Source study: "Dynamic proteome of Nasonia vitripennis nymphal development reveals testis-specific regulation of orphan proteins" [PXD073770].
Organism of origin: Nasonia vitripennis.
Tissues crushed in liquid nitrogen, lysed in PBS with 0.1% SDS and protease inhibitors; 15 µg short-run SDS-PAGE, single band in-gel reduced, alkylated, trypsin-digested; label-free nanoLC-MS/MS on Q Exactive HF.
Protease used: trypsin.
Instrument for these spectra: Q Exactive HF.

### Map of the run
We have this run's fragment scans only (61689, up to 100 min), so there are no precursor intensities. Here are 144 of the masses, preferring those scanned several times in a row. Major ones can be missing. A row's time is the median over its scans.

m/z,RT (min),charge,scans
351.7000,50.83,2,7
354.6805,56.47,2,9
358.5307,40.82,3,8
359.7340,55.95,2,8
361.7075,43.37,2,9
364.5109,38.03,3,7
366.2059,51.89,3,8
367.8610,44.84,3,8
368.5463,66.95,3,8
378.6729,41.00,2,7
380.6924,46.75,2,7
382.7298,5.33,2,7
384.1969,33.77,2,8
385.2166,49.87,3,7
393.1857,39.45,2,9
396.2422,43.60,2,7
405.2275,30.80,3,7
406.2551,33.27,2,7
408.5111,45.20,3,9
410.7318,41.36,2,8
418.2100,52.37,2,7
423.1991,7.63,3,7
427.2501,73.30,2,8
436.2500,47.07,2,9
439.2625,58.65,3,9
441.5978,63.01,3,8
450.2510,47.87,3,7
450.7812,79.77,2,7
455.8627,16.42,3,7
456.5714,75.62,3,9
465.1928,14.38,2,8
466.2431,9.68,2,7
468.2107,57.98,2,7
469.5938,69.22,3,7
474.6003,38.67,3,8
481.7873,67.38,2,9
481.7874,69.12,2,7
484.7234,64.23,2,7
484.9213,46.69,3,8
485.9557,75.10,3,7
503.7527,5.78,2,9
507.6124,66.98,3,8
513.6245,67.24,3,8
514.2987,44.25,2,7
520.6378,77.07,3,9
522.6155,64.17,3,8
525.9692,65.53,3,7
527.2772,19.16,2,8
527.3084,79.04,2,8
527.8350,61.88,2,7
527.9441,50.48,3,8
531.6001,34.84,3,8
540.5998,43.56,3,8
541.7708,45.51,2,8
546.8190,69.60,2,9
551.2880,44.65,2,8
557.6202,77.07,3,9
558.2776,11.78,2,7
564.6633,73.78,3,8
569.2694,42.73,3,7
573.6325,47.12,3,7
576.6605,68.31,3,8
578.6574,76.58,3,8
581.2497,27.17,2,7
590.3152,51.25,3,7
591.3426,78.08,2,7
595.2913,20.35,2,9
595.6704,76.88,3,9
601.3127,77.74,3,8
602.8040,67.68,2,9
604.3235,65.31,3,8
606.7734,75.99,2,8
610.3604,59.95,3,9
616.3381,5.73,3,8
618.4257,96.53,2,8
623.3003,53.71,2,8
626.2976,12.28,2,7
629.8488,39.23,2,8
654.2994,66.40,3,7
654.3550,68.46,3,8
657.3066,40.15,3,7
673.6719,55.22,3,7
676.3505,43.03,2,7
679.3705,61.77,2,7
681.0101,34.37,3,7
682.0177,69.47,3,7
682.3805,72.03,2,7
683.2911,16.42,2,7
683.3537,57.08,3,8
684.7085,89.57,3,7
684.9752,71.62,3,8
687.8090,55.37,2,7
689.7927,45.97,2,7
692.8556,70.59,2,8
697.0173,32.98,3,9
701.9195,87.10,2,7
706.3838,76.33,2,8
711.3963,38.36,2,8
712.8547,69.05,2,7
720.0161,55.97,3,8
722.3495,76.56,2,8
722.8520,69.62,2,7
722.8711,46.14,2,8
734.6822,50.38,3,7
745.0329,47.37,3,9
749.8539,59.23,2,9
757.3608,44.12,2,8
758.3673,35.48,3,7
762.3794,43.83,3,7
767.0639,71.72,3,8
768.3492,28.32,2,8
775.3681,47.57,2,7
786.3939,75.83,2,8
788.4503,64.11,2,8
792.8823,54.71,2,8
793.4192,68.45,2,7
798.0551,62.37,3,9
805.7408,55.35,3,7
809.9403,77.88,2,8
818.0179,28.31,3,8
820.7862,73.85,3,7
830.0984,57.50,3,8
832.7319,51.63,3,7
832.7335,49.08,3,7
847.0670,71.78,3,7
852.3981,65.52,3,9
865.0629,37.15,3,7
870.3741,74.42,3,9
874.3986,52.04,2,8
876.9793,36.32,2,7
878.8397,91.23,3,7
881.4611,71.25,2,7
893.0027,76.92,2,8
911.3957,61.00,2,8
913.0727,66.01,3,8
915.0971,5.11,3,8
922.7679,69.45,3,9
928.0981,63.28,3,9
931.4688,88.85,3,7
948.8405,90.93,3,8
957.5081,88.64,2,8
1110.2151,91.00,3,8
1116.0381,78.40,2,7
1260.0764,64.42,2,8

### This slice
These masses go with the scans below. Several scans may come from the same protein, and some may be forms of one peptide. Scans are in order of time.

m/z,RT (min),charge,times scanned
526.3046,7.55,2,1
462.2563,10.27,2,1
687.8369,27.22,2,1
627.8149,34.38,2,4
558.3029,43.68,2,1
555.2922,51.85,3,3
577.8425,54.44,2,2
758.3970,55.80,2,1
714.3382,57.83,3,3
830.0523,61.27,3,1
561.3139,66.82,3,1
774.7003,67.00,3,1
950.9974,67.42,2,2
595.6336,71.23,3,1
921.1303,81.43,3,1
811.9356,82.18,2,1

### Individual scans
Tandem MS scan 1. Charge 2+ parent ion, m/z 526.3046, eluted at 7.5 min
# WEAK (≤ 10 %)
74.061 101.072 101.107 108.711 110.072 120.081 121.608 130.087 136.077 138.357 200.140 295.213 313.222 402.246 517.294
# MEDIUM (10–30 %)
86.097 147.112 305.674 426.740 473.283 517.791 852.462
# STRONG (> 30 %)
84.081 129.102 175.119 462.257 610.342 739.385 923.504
Peptide: KAIEHAVQR
Estimated confidence: very strong
Other possibilities: -
From: Very long-chain specific acyl-CoA dehydrogenase, mitochondrial (A0A7M7G2G8)
Ions assigned:
m/z 175.119: y1
m/z 402.246: y3
m/z 473.283: y4
m/z 610.342: y5
m/z 305.674: y5^2
m/z 739.385: y6
m/z 852.462: y7
m/z 426.740: y7^2
m/z 923.504: y8
m/z 462.257: y8^2
m/z 200.140: b2
m/z 313.222: b3
m/z 295.213: b3-H2O
m/z 101.107: a1
m/z 517.294: precursor-H2O^2
m/z 517.791: precursor-NH3^2
m/z 84.081: immonium K-NH3
m/z 86.097: immonium L/I
m/z 101.072: immonium Q
m/z 110.072: immonium H

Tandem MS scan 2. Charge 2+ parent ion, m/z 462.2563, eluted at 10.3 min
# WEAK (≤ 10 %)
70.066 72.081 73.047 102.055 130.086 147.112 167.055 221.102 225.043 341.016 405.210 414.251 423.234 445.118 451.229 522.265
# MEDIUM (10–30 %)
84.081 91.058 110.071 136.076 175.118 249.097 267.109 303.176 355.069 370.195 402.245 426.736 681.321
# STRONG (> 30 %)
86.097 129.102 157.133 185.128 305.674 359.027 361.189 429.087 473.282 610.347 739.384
Relative to scan 1, this peptide measures about 128.10 Da lighter. Shared peaks include scan 1's y1, y3, y4, y5, y5^2, y6 and y7^2. Moved by the same mass: that scan's b3 to 185.128 (b2 here).
Peptide: AIEHAVQR
Estimated confidence: very strong
Other possibilities: -
From: Very long-chain specific acyl-CoA dehydrogenase, mitochondrial (A0A7M7G2G8)
Ions assigned:
m/z 175.118: y1
m/z 303.176: y2
m/z 402.245: y3
m/z 473.282: y4
m/z 610.347: y5
m/z 305.674: y5^2
m/z 739.384: y6
m/z 370.195: y6^2
m/z 426.736: y7^2
m/z 185.128: b2
m/z 451.229: b4
m/z 522.265: b5
m/z 361.189: y6-H2O^2
m/z 157.133: a2
m/z 423.234: a4
m/z 249.097: EH-H2O internal
m/z 267.109: EH internal
m/z 72.081: immonium V
m/z 86.097: immonium L/I
m/z 102.055: immonium E
m/z 110.071: immonium H

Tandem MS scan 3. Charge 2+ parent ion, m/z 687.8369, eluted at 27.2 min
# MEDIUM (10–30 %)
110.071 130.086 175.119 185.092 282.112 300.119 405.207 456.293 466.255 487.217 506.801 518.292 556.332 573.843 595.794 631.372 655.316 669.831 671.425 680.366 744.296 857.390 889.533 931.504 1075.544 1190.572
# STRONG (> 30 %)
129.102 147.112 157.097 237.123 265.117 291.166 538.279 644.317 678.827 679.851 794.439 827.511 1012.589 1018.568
Peptide: SPDGSHYILNGSK
Estimated confidence: very strong
Other possibilities: -
From: Very long-chain specific acyl-CoA dehydrogenase, mitochondrial (A0A7M7G2G8)
Ions assigned:
m/z 147.112: y1
m/z 291.166: y3
m/z 405.207: y4
m/z 518.292: y5
m/z 631.372: y6
m/z 794.439: y7
m/z 931.504: y8
m/z 466.255: y8^2
m/z 1075.544: y10
m/z 538.279: y10^2
m/z 1190.572: y11
m/z 595.794: y11^2
m/z 644.317: y12^2
m/z 185.092: b2
m/z 300.119: b3
m/z 744.296: b7
m/z 857.390: b8
m/z 129.102: y1-H2O
m/z 130.086: y1-NH3
m/z 282.112: b3-H2O
m/z 157.097: a2
m/z 678.827: precursor-H2O^2
m/z 110.071: immonium H

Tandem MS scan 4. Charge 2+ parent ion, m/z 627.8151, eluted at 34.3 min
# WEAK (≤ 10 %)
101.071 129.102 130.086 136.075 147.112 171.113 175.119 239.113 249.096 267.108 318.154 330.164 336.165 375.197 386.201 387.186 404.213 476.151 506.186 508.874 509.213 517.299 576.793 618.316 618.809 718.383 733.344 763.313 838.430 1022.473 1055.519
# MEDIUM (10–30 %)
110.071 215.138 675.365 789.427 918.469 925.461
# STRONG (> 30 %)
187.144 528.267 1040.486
Peptide: TIDSYGTIQEK
Estimated confidence: very strong
Other possibilities: -
From: Very long-chain specific acyl-CoA dehydrogenase, mitochondrial (A0A7M7G2G8)
Ions assigned:
m/z 147.112: y1
m/z 404.213: y3
m/z 517.299: y4
m/z 675.365: y6
m/z 838.430: y7
m/z 925.461: y8
m/z 1040.486: y9
m/z 215.138: b2
m/z 330.164: b3
m/z 129.102: y1-H2O
m/z 130.086: y1-NH3
m/z 386.201: y3-H2O
m/z 387.186: y3-NH3
m/z 1022.473: y9-H2O
m/z 187.144: a2
m/z 618.809: precursor-H2O^2
m/z 101.071: immonium Q
m/z 136.075: immonium Y

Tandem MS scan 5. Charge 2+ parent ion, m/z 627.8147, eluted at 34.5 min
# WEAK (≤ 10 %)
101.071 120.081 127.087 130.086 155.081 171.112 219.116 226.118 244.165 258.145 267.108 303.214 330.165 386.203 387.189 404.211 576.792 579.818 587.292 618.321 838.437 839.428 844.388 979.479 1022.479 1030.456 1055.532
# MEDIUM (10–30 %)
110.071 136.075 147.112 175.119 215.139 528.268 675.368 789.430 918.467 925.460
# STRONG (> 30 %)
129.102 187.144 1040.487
The same precursor as scan 4 and at about the same time. Recurring here: scan 4's b2, b3, y1, y3, y6, y7, y8 and y9.
Peptide: TIDSYGTIQEK
Estimated confidence: very strong
Other possibilities: -
From: Very long-chain specific acyl-CoA dehydrogenase, mitochondrial (A0A7M7G2G8)
Ions assigned:
m/z 147.112: y1
m/z 404.211: y3
m/z 675.368: y6
m/z 838.437: y7
m/z 925.460: y8
m/z 1040.487: y9
m/z 215.139: b2
m/z 330.165: b3
m/z 979.479: b9
m/z 129.102: y1-H2O
m/z 130.086: y1-NH3
m/z 258.145: y2-H2O
m/z 386.203: y3-H2O
m/z 387.189: y3-NH3
m/z 1022.479: y9-H2O
m/z 187.144: a2
m/z 101.071: immonium Q
m/z 136.075: immonium Y

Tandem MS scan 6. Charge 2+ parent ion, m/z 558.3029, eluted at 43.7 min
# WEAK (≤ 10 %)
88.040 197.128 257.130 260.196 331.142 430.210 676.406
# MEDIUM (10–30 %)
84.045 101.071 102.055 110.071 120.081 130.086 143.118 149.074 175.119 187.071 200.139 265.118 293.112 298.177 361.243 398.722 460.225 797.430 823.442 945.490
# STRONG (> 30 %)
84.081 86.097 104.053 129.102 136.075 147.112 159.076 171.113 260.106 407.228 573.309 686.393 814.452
Peptide: VAMQILNNGR
Estimated confidence: very strong
Other possibilities: -
From: Very long-chain specific acyl-CoA dehydrogenase, mitochondrial (A0A7M7G2G8)
Ions assigned:
m/z 175.119: y1
m/z 460.225: y4
m/z 573.309: y5
m/z 686.393: y6
m/z 814.452: y7
m/z 945.490: y8
m/z 171.113: b2
m/z 430.210: b4
m/z 797.430: y7-NH3
m/z 143.118: a2
m/z 260.106: MQ internal
m/z 331.142: AMQ internal
m/z 84.045: immonium Q-NH3
m/z 86.097: immonium L/I
m/z 101.071: immonium Q
m/z 104.053: immonium M

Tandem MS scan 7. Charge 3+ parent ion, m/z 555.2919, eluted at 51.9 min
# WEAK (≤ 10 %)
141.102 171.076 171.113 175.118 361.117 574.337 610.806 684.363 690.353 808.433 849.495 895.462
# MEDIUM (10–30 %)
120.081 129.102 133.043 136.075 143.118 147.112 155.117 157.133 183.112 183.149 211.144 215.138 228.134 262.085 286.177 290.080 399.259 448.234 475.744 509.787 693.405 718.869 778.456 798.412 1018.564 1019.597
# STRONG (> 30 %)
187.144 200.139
Peptide: NIC[Carbamidomethyl]EAGGIAHKNPLGI
Estimated confidence: strong
Other possibilities: -
From: Very long-chain specific acyl-CoA dehydrogenase, mitochondrial (A0A7M7G2G8)
Ions assigned:
m/z 399.259: y4
m/z 778.456: y7
m/z 849.495: y8
m/z 1019.597: y10
m/z 574.337: y12^2
m/z 718.869: y14^2
m/z 228.134: b2
m/z 171.113: y2-H2O
m/z 200.139: a2
m/z 361.117: C[Carbamidomethyl]EA internal
m/z 133.043: immonium C(cam)
Likely interfering peptide: TLAVATSPIDPAQHLK, 3+, precursor 554.65. Ions: y1 147.112, b2 215.138, b3 286.177, y6 693.405, y7 808.433, y9 1018.564

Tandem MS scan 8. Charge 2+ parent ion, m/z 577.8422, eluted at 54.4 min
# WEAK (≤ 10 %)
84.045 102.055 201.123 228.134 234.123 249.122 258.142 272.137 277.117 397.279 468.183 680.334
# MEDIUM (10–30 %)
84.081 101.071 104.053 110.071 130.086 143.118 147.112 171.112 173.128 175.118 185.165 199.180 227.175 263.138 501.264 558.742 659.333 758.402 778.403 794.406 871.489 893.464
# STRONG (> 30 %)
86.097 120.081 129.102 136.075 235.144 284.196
Peptide: GILLVGTPEQK
Estimated confidence: very strong
Other possibilities: -
From: Very long-chain specific acyl-CoA dehydrogenase, mitochondrial (A0A7M7G2G8)
Ions assigned:
m/z 147.112: y1
m/z 501.264: y4
m/z 659.333: y6
m/z 758.402: y7
m/z 871.489: y8
m/z 171.112: b2
m/z 284.196: b3
m/z 397.279: b4
m/z 129.102: y1-H2O
m/z 130.086: y1-NH3
m/z 258.142: y2-NH3
m/z 143.118: a2
m/z 199.180: IL-CO internal
m/z 227.175: IL internal
m/z 84.045: immonium E-H2O
m/z 84.081: immonium K-NH3
m/z 86.097: immonium L/I
m/z 101.071: immonium Q
m/z 102.055: immonium E

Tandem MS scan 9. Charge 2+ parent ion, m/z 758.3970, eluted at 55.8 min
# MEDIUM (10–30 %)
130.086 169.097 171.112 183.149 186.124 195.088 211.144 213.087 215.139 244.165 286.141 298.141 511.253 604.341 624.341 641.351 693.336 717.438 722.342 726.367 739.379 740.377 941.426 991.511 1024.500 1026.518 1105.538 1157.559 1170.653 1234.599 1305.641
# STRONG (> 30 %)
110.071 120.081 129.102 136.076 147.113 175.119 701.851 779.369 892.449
Peptide: IPAENVLGGEGQGFK
Estimated confidence: very strong
Other possibilities: -
From: Very long-chain specific acyl-CoA dehydrogenase, mitochondrial (A0A7M7G2G8)
Ions assigned:
m/z 147.113: y1
m/z 722.342: y7
m/z 779.369: y8
m/z 892.449: y9
m/z 991.511: y10
m/z 1234.599: y12
m/z 1305.641: y13
m/z 701.851: y14^2
m/z 211.144: b2
m/z 624.341: b6
m/z 129.102: y1-H2O
m/z 130.086: y1-NH3
m/z 693.336: y14-NH3^2
m/z 183.149: a2
m/z 169.097: PA internal
m/z 171.112: LG internal
m/z 298.141: PAE internal
m/z 511.253: PAENV internal
m/z 120.081: immonium F

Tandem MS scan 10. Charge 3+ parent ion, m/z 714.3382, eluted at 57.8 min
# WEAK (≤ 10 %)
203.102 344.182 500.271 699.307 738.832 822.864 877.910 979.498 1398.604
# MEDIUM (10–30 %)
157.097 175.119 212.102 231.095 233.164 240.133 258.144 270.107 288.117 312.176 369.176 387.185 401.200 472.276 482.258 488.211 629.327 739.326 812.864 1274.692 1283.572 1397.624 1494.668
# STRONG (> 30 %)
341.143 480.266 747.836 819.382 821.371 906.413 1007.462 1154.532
Peptide: no peptide assigned

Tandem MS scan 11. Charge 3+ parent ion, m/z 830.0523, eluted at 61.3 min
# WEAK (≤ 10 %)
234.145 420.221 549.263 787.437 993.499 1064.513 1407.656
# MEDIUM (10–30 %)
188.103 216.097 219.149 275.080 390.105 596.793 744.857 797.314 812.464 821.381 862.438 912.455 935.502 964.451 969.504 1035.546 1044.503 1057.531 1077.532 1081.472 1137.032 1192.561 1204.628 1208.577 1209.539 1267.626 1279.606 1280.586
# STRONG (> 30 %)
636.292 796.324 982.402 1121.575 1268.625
Peptide: NTPSAQHEVLMAQVWC[Carbamidomethyl]SEASSR
Estimated confidence: very strong
Other possibilities: -
From: Very long-chain specific acyl-CoA dehydrogenase, mitochondrial (A0A7M7G2G8)
Ions assigned:
m/z 420.221: y4
m/z 549.263: y5
m/z 636.292: y6
m/z 796.324: y7
m/z 982.402: y8
m/z 1081.472: y9
m/z 1209.539: y10
m/z 1280.586: y11
m/z 1137.032: y20^2
m/z 216.097: b2
m/z 964.451: b9
m/z 1077.532: b10
m/z 1208.577: b11
m/z 1279.606: b12
m/z 1407.656: b13
m/z 744.857: b14-H2O^2
m/z 188.103: a2

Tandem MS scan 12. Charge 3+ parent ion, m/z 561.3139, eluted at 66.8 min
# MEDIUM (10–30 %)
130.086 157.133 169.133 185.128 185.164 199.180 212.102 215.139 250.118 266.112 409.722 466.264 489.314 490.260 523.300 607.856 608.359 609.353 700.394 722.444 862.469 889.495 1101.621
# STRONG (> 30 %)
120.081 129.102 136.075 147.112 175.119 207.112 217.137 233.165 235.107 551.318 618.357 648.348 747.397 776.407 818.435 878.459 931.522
Peptide: NPAANLGLIAEEVSKR
Estimated confidence: very strong
Other possibilities: -
From: Very long-chain specific acyl-CoA dehydrogenase, mitochondrial (A0A7M7G2G8)
Ions assigned:
m/z 175.119: y1
m/z 489.314: y4
m/z 618.357: y5
m/z 747.397: y6
m/z 818.435: y7
m/z 409.722: y7^2
m/z 931.522: y8
m/z 466.264: y8^2
m/z 1101.621: y10
m/z 551.318: y10^2
m/z 607.856: y11^2
m/z 700.394: y13^2
m/z 523.300: y15^3
m/z 212.102: b2
m/z 266.112: b3-NH3
m/z 608.359: y11^2 isotope

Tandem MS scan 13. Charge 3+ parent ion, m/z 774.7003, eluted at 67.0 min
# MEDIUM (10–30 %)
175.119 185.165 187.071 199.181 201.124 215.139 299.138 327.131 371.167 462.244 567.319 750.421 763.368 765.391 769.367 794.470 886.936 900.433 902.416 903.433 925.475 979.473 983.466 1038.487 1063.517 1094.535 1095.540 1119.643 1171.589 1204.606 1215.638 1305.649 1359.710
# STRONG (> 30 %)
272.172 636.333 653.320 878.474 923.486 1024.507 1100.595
Peptide: GESPTSFTVEDFTPSYVDSKK via the M+1 peak
Estimated confidence: weak
Other possibilities: -
From: Arf-GAP domain-containing protein (A0A7M7QD39), if the peptide is right
Ions assigned:
m/z 923.486: y8
m/z 462.244: y8^2
m/z 1171.589: y10
m/z 1024.507: y18^2
m/z 187.071: b2

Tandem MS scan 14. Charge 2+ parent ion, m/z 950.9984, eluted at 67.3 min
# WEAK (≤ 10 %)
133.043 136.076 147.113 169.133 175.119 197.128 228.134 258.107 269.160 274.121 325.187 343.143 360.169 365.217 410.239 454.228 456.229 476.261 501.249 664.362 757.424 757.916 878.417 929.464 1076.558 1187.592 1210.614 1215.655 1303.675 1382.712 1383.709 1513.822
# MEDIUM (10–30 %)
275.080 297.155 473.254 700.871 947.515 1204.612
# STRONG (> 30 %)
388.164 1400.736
Peptide: GGC[Carbamidomethyl]IIPVQEPSVTTSLSR
Estimated confidence: very strong
Other possibilities: -
From: P-type domain-containing protein (A0A7M7TAM9)
Ions assigned:
m/z 175.119: y1
m/z 664.362: y6
m/z 947.515: y9
m/z 1076.558: y10
m/z 1204.612: y11
m/z 1303.675: y12
m/z 1400.736: y13
m/z 700.871: y13^2
m/z 1513.822: y14
m/z 275.080: b3
m/z 388.164: b4
m/z 501.249: b5
m/z 1187.592: y11-NH3
m/z 1383.709: y13-NH3
m/z 360.169: a4
m/z 473.254: a5
m/z 169.133: PV-CO internal
m/z 197.128: PV internal
m/z 228.134: VQ internal
m/z 258.107: QE internal
m/z 274.121: C[Carbamidomethyl]I internal
m/z 325.187: PVQ internal
m/z 454.228: PVQE internal
m/z 133.043: immonium C(cam)

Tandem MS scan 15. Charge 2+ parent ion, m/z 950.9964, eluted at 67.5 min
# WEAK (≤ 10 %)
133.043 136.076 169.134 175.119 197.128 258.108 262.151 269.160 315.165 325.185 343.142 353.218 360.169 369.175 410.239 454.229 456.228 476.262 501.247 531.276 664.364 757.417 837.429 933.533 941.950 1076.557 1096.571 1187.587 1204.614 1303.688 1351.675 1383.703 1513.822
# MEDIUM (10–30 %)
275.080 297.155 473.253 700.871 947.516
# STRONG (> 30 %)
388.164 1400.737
Same precursor as scan 14 and at about the same time. The peaks in common include scan 14's y6, y9, y10, y11, y12, y13, y13^2 and y14.
Peptide: GGC[Carbamidomethyl]IIPVQEPSVTTSLSR
Estimated confidence: very strong
Other possibilities: -
From: P-type domain-containing protein (A0A7M7TAM9)
Ions assigned:
m/z 175.119: y1
m/z 262.151: y2
m/z 664.364: y6
m/z 947.516: y9
m/z 1076.557: y10
m/z 1204.614: y11
m/z 1303.688: y12
m/z 1400.737: y13
m/z 700.871: y13^2
m/z 1513.822: y14
m/z 757.417: y14^2
m/z 275.080: b3
m/z 388.164: b4
m/z 501.247: b5
m/z 1187.587: y11-NH3
m/z 1383.703: y13-NH3
m/z 360.169: a4
m/z 473.253: a5
m/z 169.134: PV-CO internal
m/z 197.128: PV internal
m/z 258.108: QE internal
m/z 325.185: PVQ internal
m/z 454.229: PVQE internal
m/z 133.043: immonium C(cam)

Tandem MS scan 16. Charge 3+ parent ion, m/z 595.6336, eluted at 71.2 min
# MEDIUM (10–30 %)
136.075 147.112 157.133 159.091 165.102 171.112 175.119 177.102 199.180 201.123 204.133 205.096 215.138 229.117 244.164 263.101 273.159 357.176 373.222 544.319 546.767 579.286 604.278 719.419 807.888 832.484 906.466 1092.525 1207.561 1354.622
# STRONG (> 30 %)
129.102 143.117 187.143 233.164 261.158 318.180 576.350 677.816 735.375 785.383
Peptide: GIFIFDGESNEPFKGK
Estimated confidence: very strong
Other possibilities: -
From: P-type domain-containing protein (A0A7M7TAM9)
Ions assigned:
m/z 147.112: y1
m/z 204.133: y2
m/z 576.350: y5
m/z 906.466: y8
m/z 1092.525: y10
m/z 546.767: y10^2
m/z 1207.561: y11
m/z 604.278: y11^2
m/z 1354.622: y12
m/z 677.816: y12^2
m/z 807.888: y14^2
m/z 171.112: b2
m/z 318.180: b3
m/z 129.102: y1-H2O
m/z 143.117: a2
m/z 233.164: IF-CO internal
m/z 261.158: IF internal
m/z 263.101: FD internal
m/z 373.222: PFK internal

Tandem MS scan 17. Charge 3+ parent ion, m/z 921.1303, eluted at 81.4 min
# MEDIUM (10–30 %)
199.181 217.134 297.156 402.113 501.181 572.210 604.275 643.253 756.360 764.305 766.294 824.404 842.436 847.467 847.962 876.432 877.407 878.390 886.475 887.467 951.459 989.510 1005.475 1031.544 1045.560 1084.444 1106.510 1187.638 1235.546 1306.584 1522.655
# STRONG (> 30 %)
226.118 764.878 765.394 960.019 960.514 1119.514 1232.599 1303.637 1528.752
Peptide: GQLQTSQVFPFPQALNEEQEETLK
Estimated confidence: strong
Other possibilities: -
From: Very long-chain specific acyl-CoA dehydrogenase, mitochondrial (A0A7M7G2G8)
Ions assigned:
m/z 876.432: y7
m/z 1005.475: y8
m/z 1119.514: y9
m/z 1232.599: y10
m/z 1303.637: y11
m/z 1528.752: y13
m/z 764.878: y13^2
m/z 842.436: b8
m/z 989.510: b9
m/z 756.360: y13-NH3^2
m/z 297.156: PQA internal

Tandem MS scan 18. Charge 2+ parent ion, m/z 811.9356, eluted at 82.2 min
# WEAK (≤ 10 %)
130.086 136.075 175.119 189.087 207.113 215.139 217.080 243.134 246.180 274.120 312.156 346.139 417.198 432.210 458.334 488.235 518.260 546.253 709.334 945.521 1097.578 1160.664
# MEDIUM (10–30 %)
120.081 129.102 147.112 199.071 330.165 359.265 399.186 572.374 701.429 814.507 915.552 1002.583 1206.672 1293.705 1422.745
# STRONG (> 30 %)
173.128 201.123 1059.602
Peptide: SIESFGSTIENVLVK
Estimated confidence: very strong
Other possibilities: -
From: Very long-chain specific acyl-CoA dehydrogenase, mitochondrial (A0A7M7G2G8)
Ions assigned:
m/z 147.112: y1
m/z 246.180: y2
m/z 359.265: y3
m/z 458.334: y4
m/z 572.374: y5
m/z 814.507: y7
m/z 915.552: y8
m/z 1002.583: y9
m/z 1059.602: y10
m/z 1206.672: y11
m/z 1293.705: y12
m/z 1422.745: y13
m/z 201.123: b2
m/z 330.165: b3
m/z 417.198: b4
m/z 129.102: y1-H2O
m/z 130.086: y1-NH3
m/z 312.156: b3-H2O
m/z 399.186: b4-H2O
m/z 546.253: b5-H2O
m/z 173.128: a2
m/z 189.087: ST internal
m/z 199.071: ES-H2O internal
m/z 215.139: TI internal
m/z 217.080: ES internal
m/z 243.134: IE internal
m/z 120.081: immonium F

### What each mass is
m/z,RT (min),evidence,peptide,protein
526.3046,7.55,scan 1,KAIEHAVQR,"Very long-chain specific acyl-CoA dehydrogenase, mitochondrial (A0A7M7G2G8)"
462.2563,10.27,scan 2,AIEHAVQR,"Very long-chain specific acyl-CoA dehydrogenase, mitochondrial (A0A7M7G2G8)"
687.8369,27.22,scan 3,SPDGSHYILNGSK,"Very long-chain specific acyl-CoA dehydrogenase, mitochondrial (A0A7M7G2G8)"
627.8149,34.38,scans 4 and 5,TIDSYGTIQEK,"Very long-chain specific acyl-CoA dehydrogenase, mitochondrial (A0A7M7G2G8)"
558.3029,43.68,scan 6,VAMQILNNGR,"Very long-chain specific acyl-CoA dehydrogenase, mitochondrial (A0A7M7G2G8)"
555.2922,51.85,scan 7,NIC[Carbamidomethyl]EAGGIAHKNPLGI,"Very long-chain specific acyl-CoA dehydrogenase, mitochondrial (A0A7M7G2G8)"
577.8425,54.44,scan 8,GILLVGTPEQK,"Very long-chain specific acyl-CoA dehydrogenase, mitochondrial (A0A7M7G2G8)"
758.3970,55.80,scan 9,IPAENVLGGEGQGFK,"Very long-chain specific acyl-CoA dehydrogenase, mitochondrial (A0A7M7G2G8)"
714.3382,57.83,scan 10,unknown,-
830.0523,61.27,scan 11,NTPSAQHEVLMAQVWC[Carbamidomethyl]SEASSR,"Very long-chain specific acyl-CoA dehydrogenase, mitochondrial (A0A7M7G2G8)"
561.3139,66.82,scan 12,NPAANLGLIAEEVSKR,"Very long-chain specific acyl-CoA dehydrogenase, mitochondrial (A0A7M7G2G8)"
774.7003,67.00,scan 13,GESPTSFTVEDFTPSYVDSKK via the M+1 peak (uncertain),"Arf-GAP domain-containing protein (A0A7M7QD39), if the peptide is right"
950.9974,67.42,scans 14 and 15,GGC[Carbamidomethyl]IIPVQEPSVTTSLSR,P-type domain-containing protein (A0A7M7TAM9)
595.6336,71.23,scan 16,GIFIFDGESNEPFKGK,P-type domain-containing protein (A0A7M7TAM9)
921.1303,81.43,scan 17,GQLQTSQVFPFPQALNEEQEETLK,"Very long-chain specific acyl-CoA dehydrogenase, mitochondrial (A0A7M7G2G8)"
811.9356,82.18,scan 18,SIESFGSTIENVLVK,"Very long-chain specific acyl-CoA dehydrogenase, mitochondrial (A0A7M7G2G8)"

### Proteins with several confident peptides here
- Scans 1, 2, 3, 4, 5, 6, 7, 8, 9, 11, 12, 17 and 18: 12 peptides of Very long-chain specific acyl-CoA dehydrogenase, mitochondrial (A0A7M7G2G8). These scans cover residues 61-84, 169-179, 215-227, 297-321, 338-346, 352-362, 473-488, 518-532, 571-592 and 618-633 of its 633 residues.
- Scans 14, 15 and 16: 2 peptides of P-type domain-containing protein (A0A7M7TAM9). These scans cover residues 554-569 and 894-911 of its 1088 residues.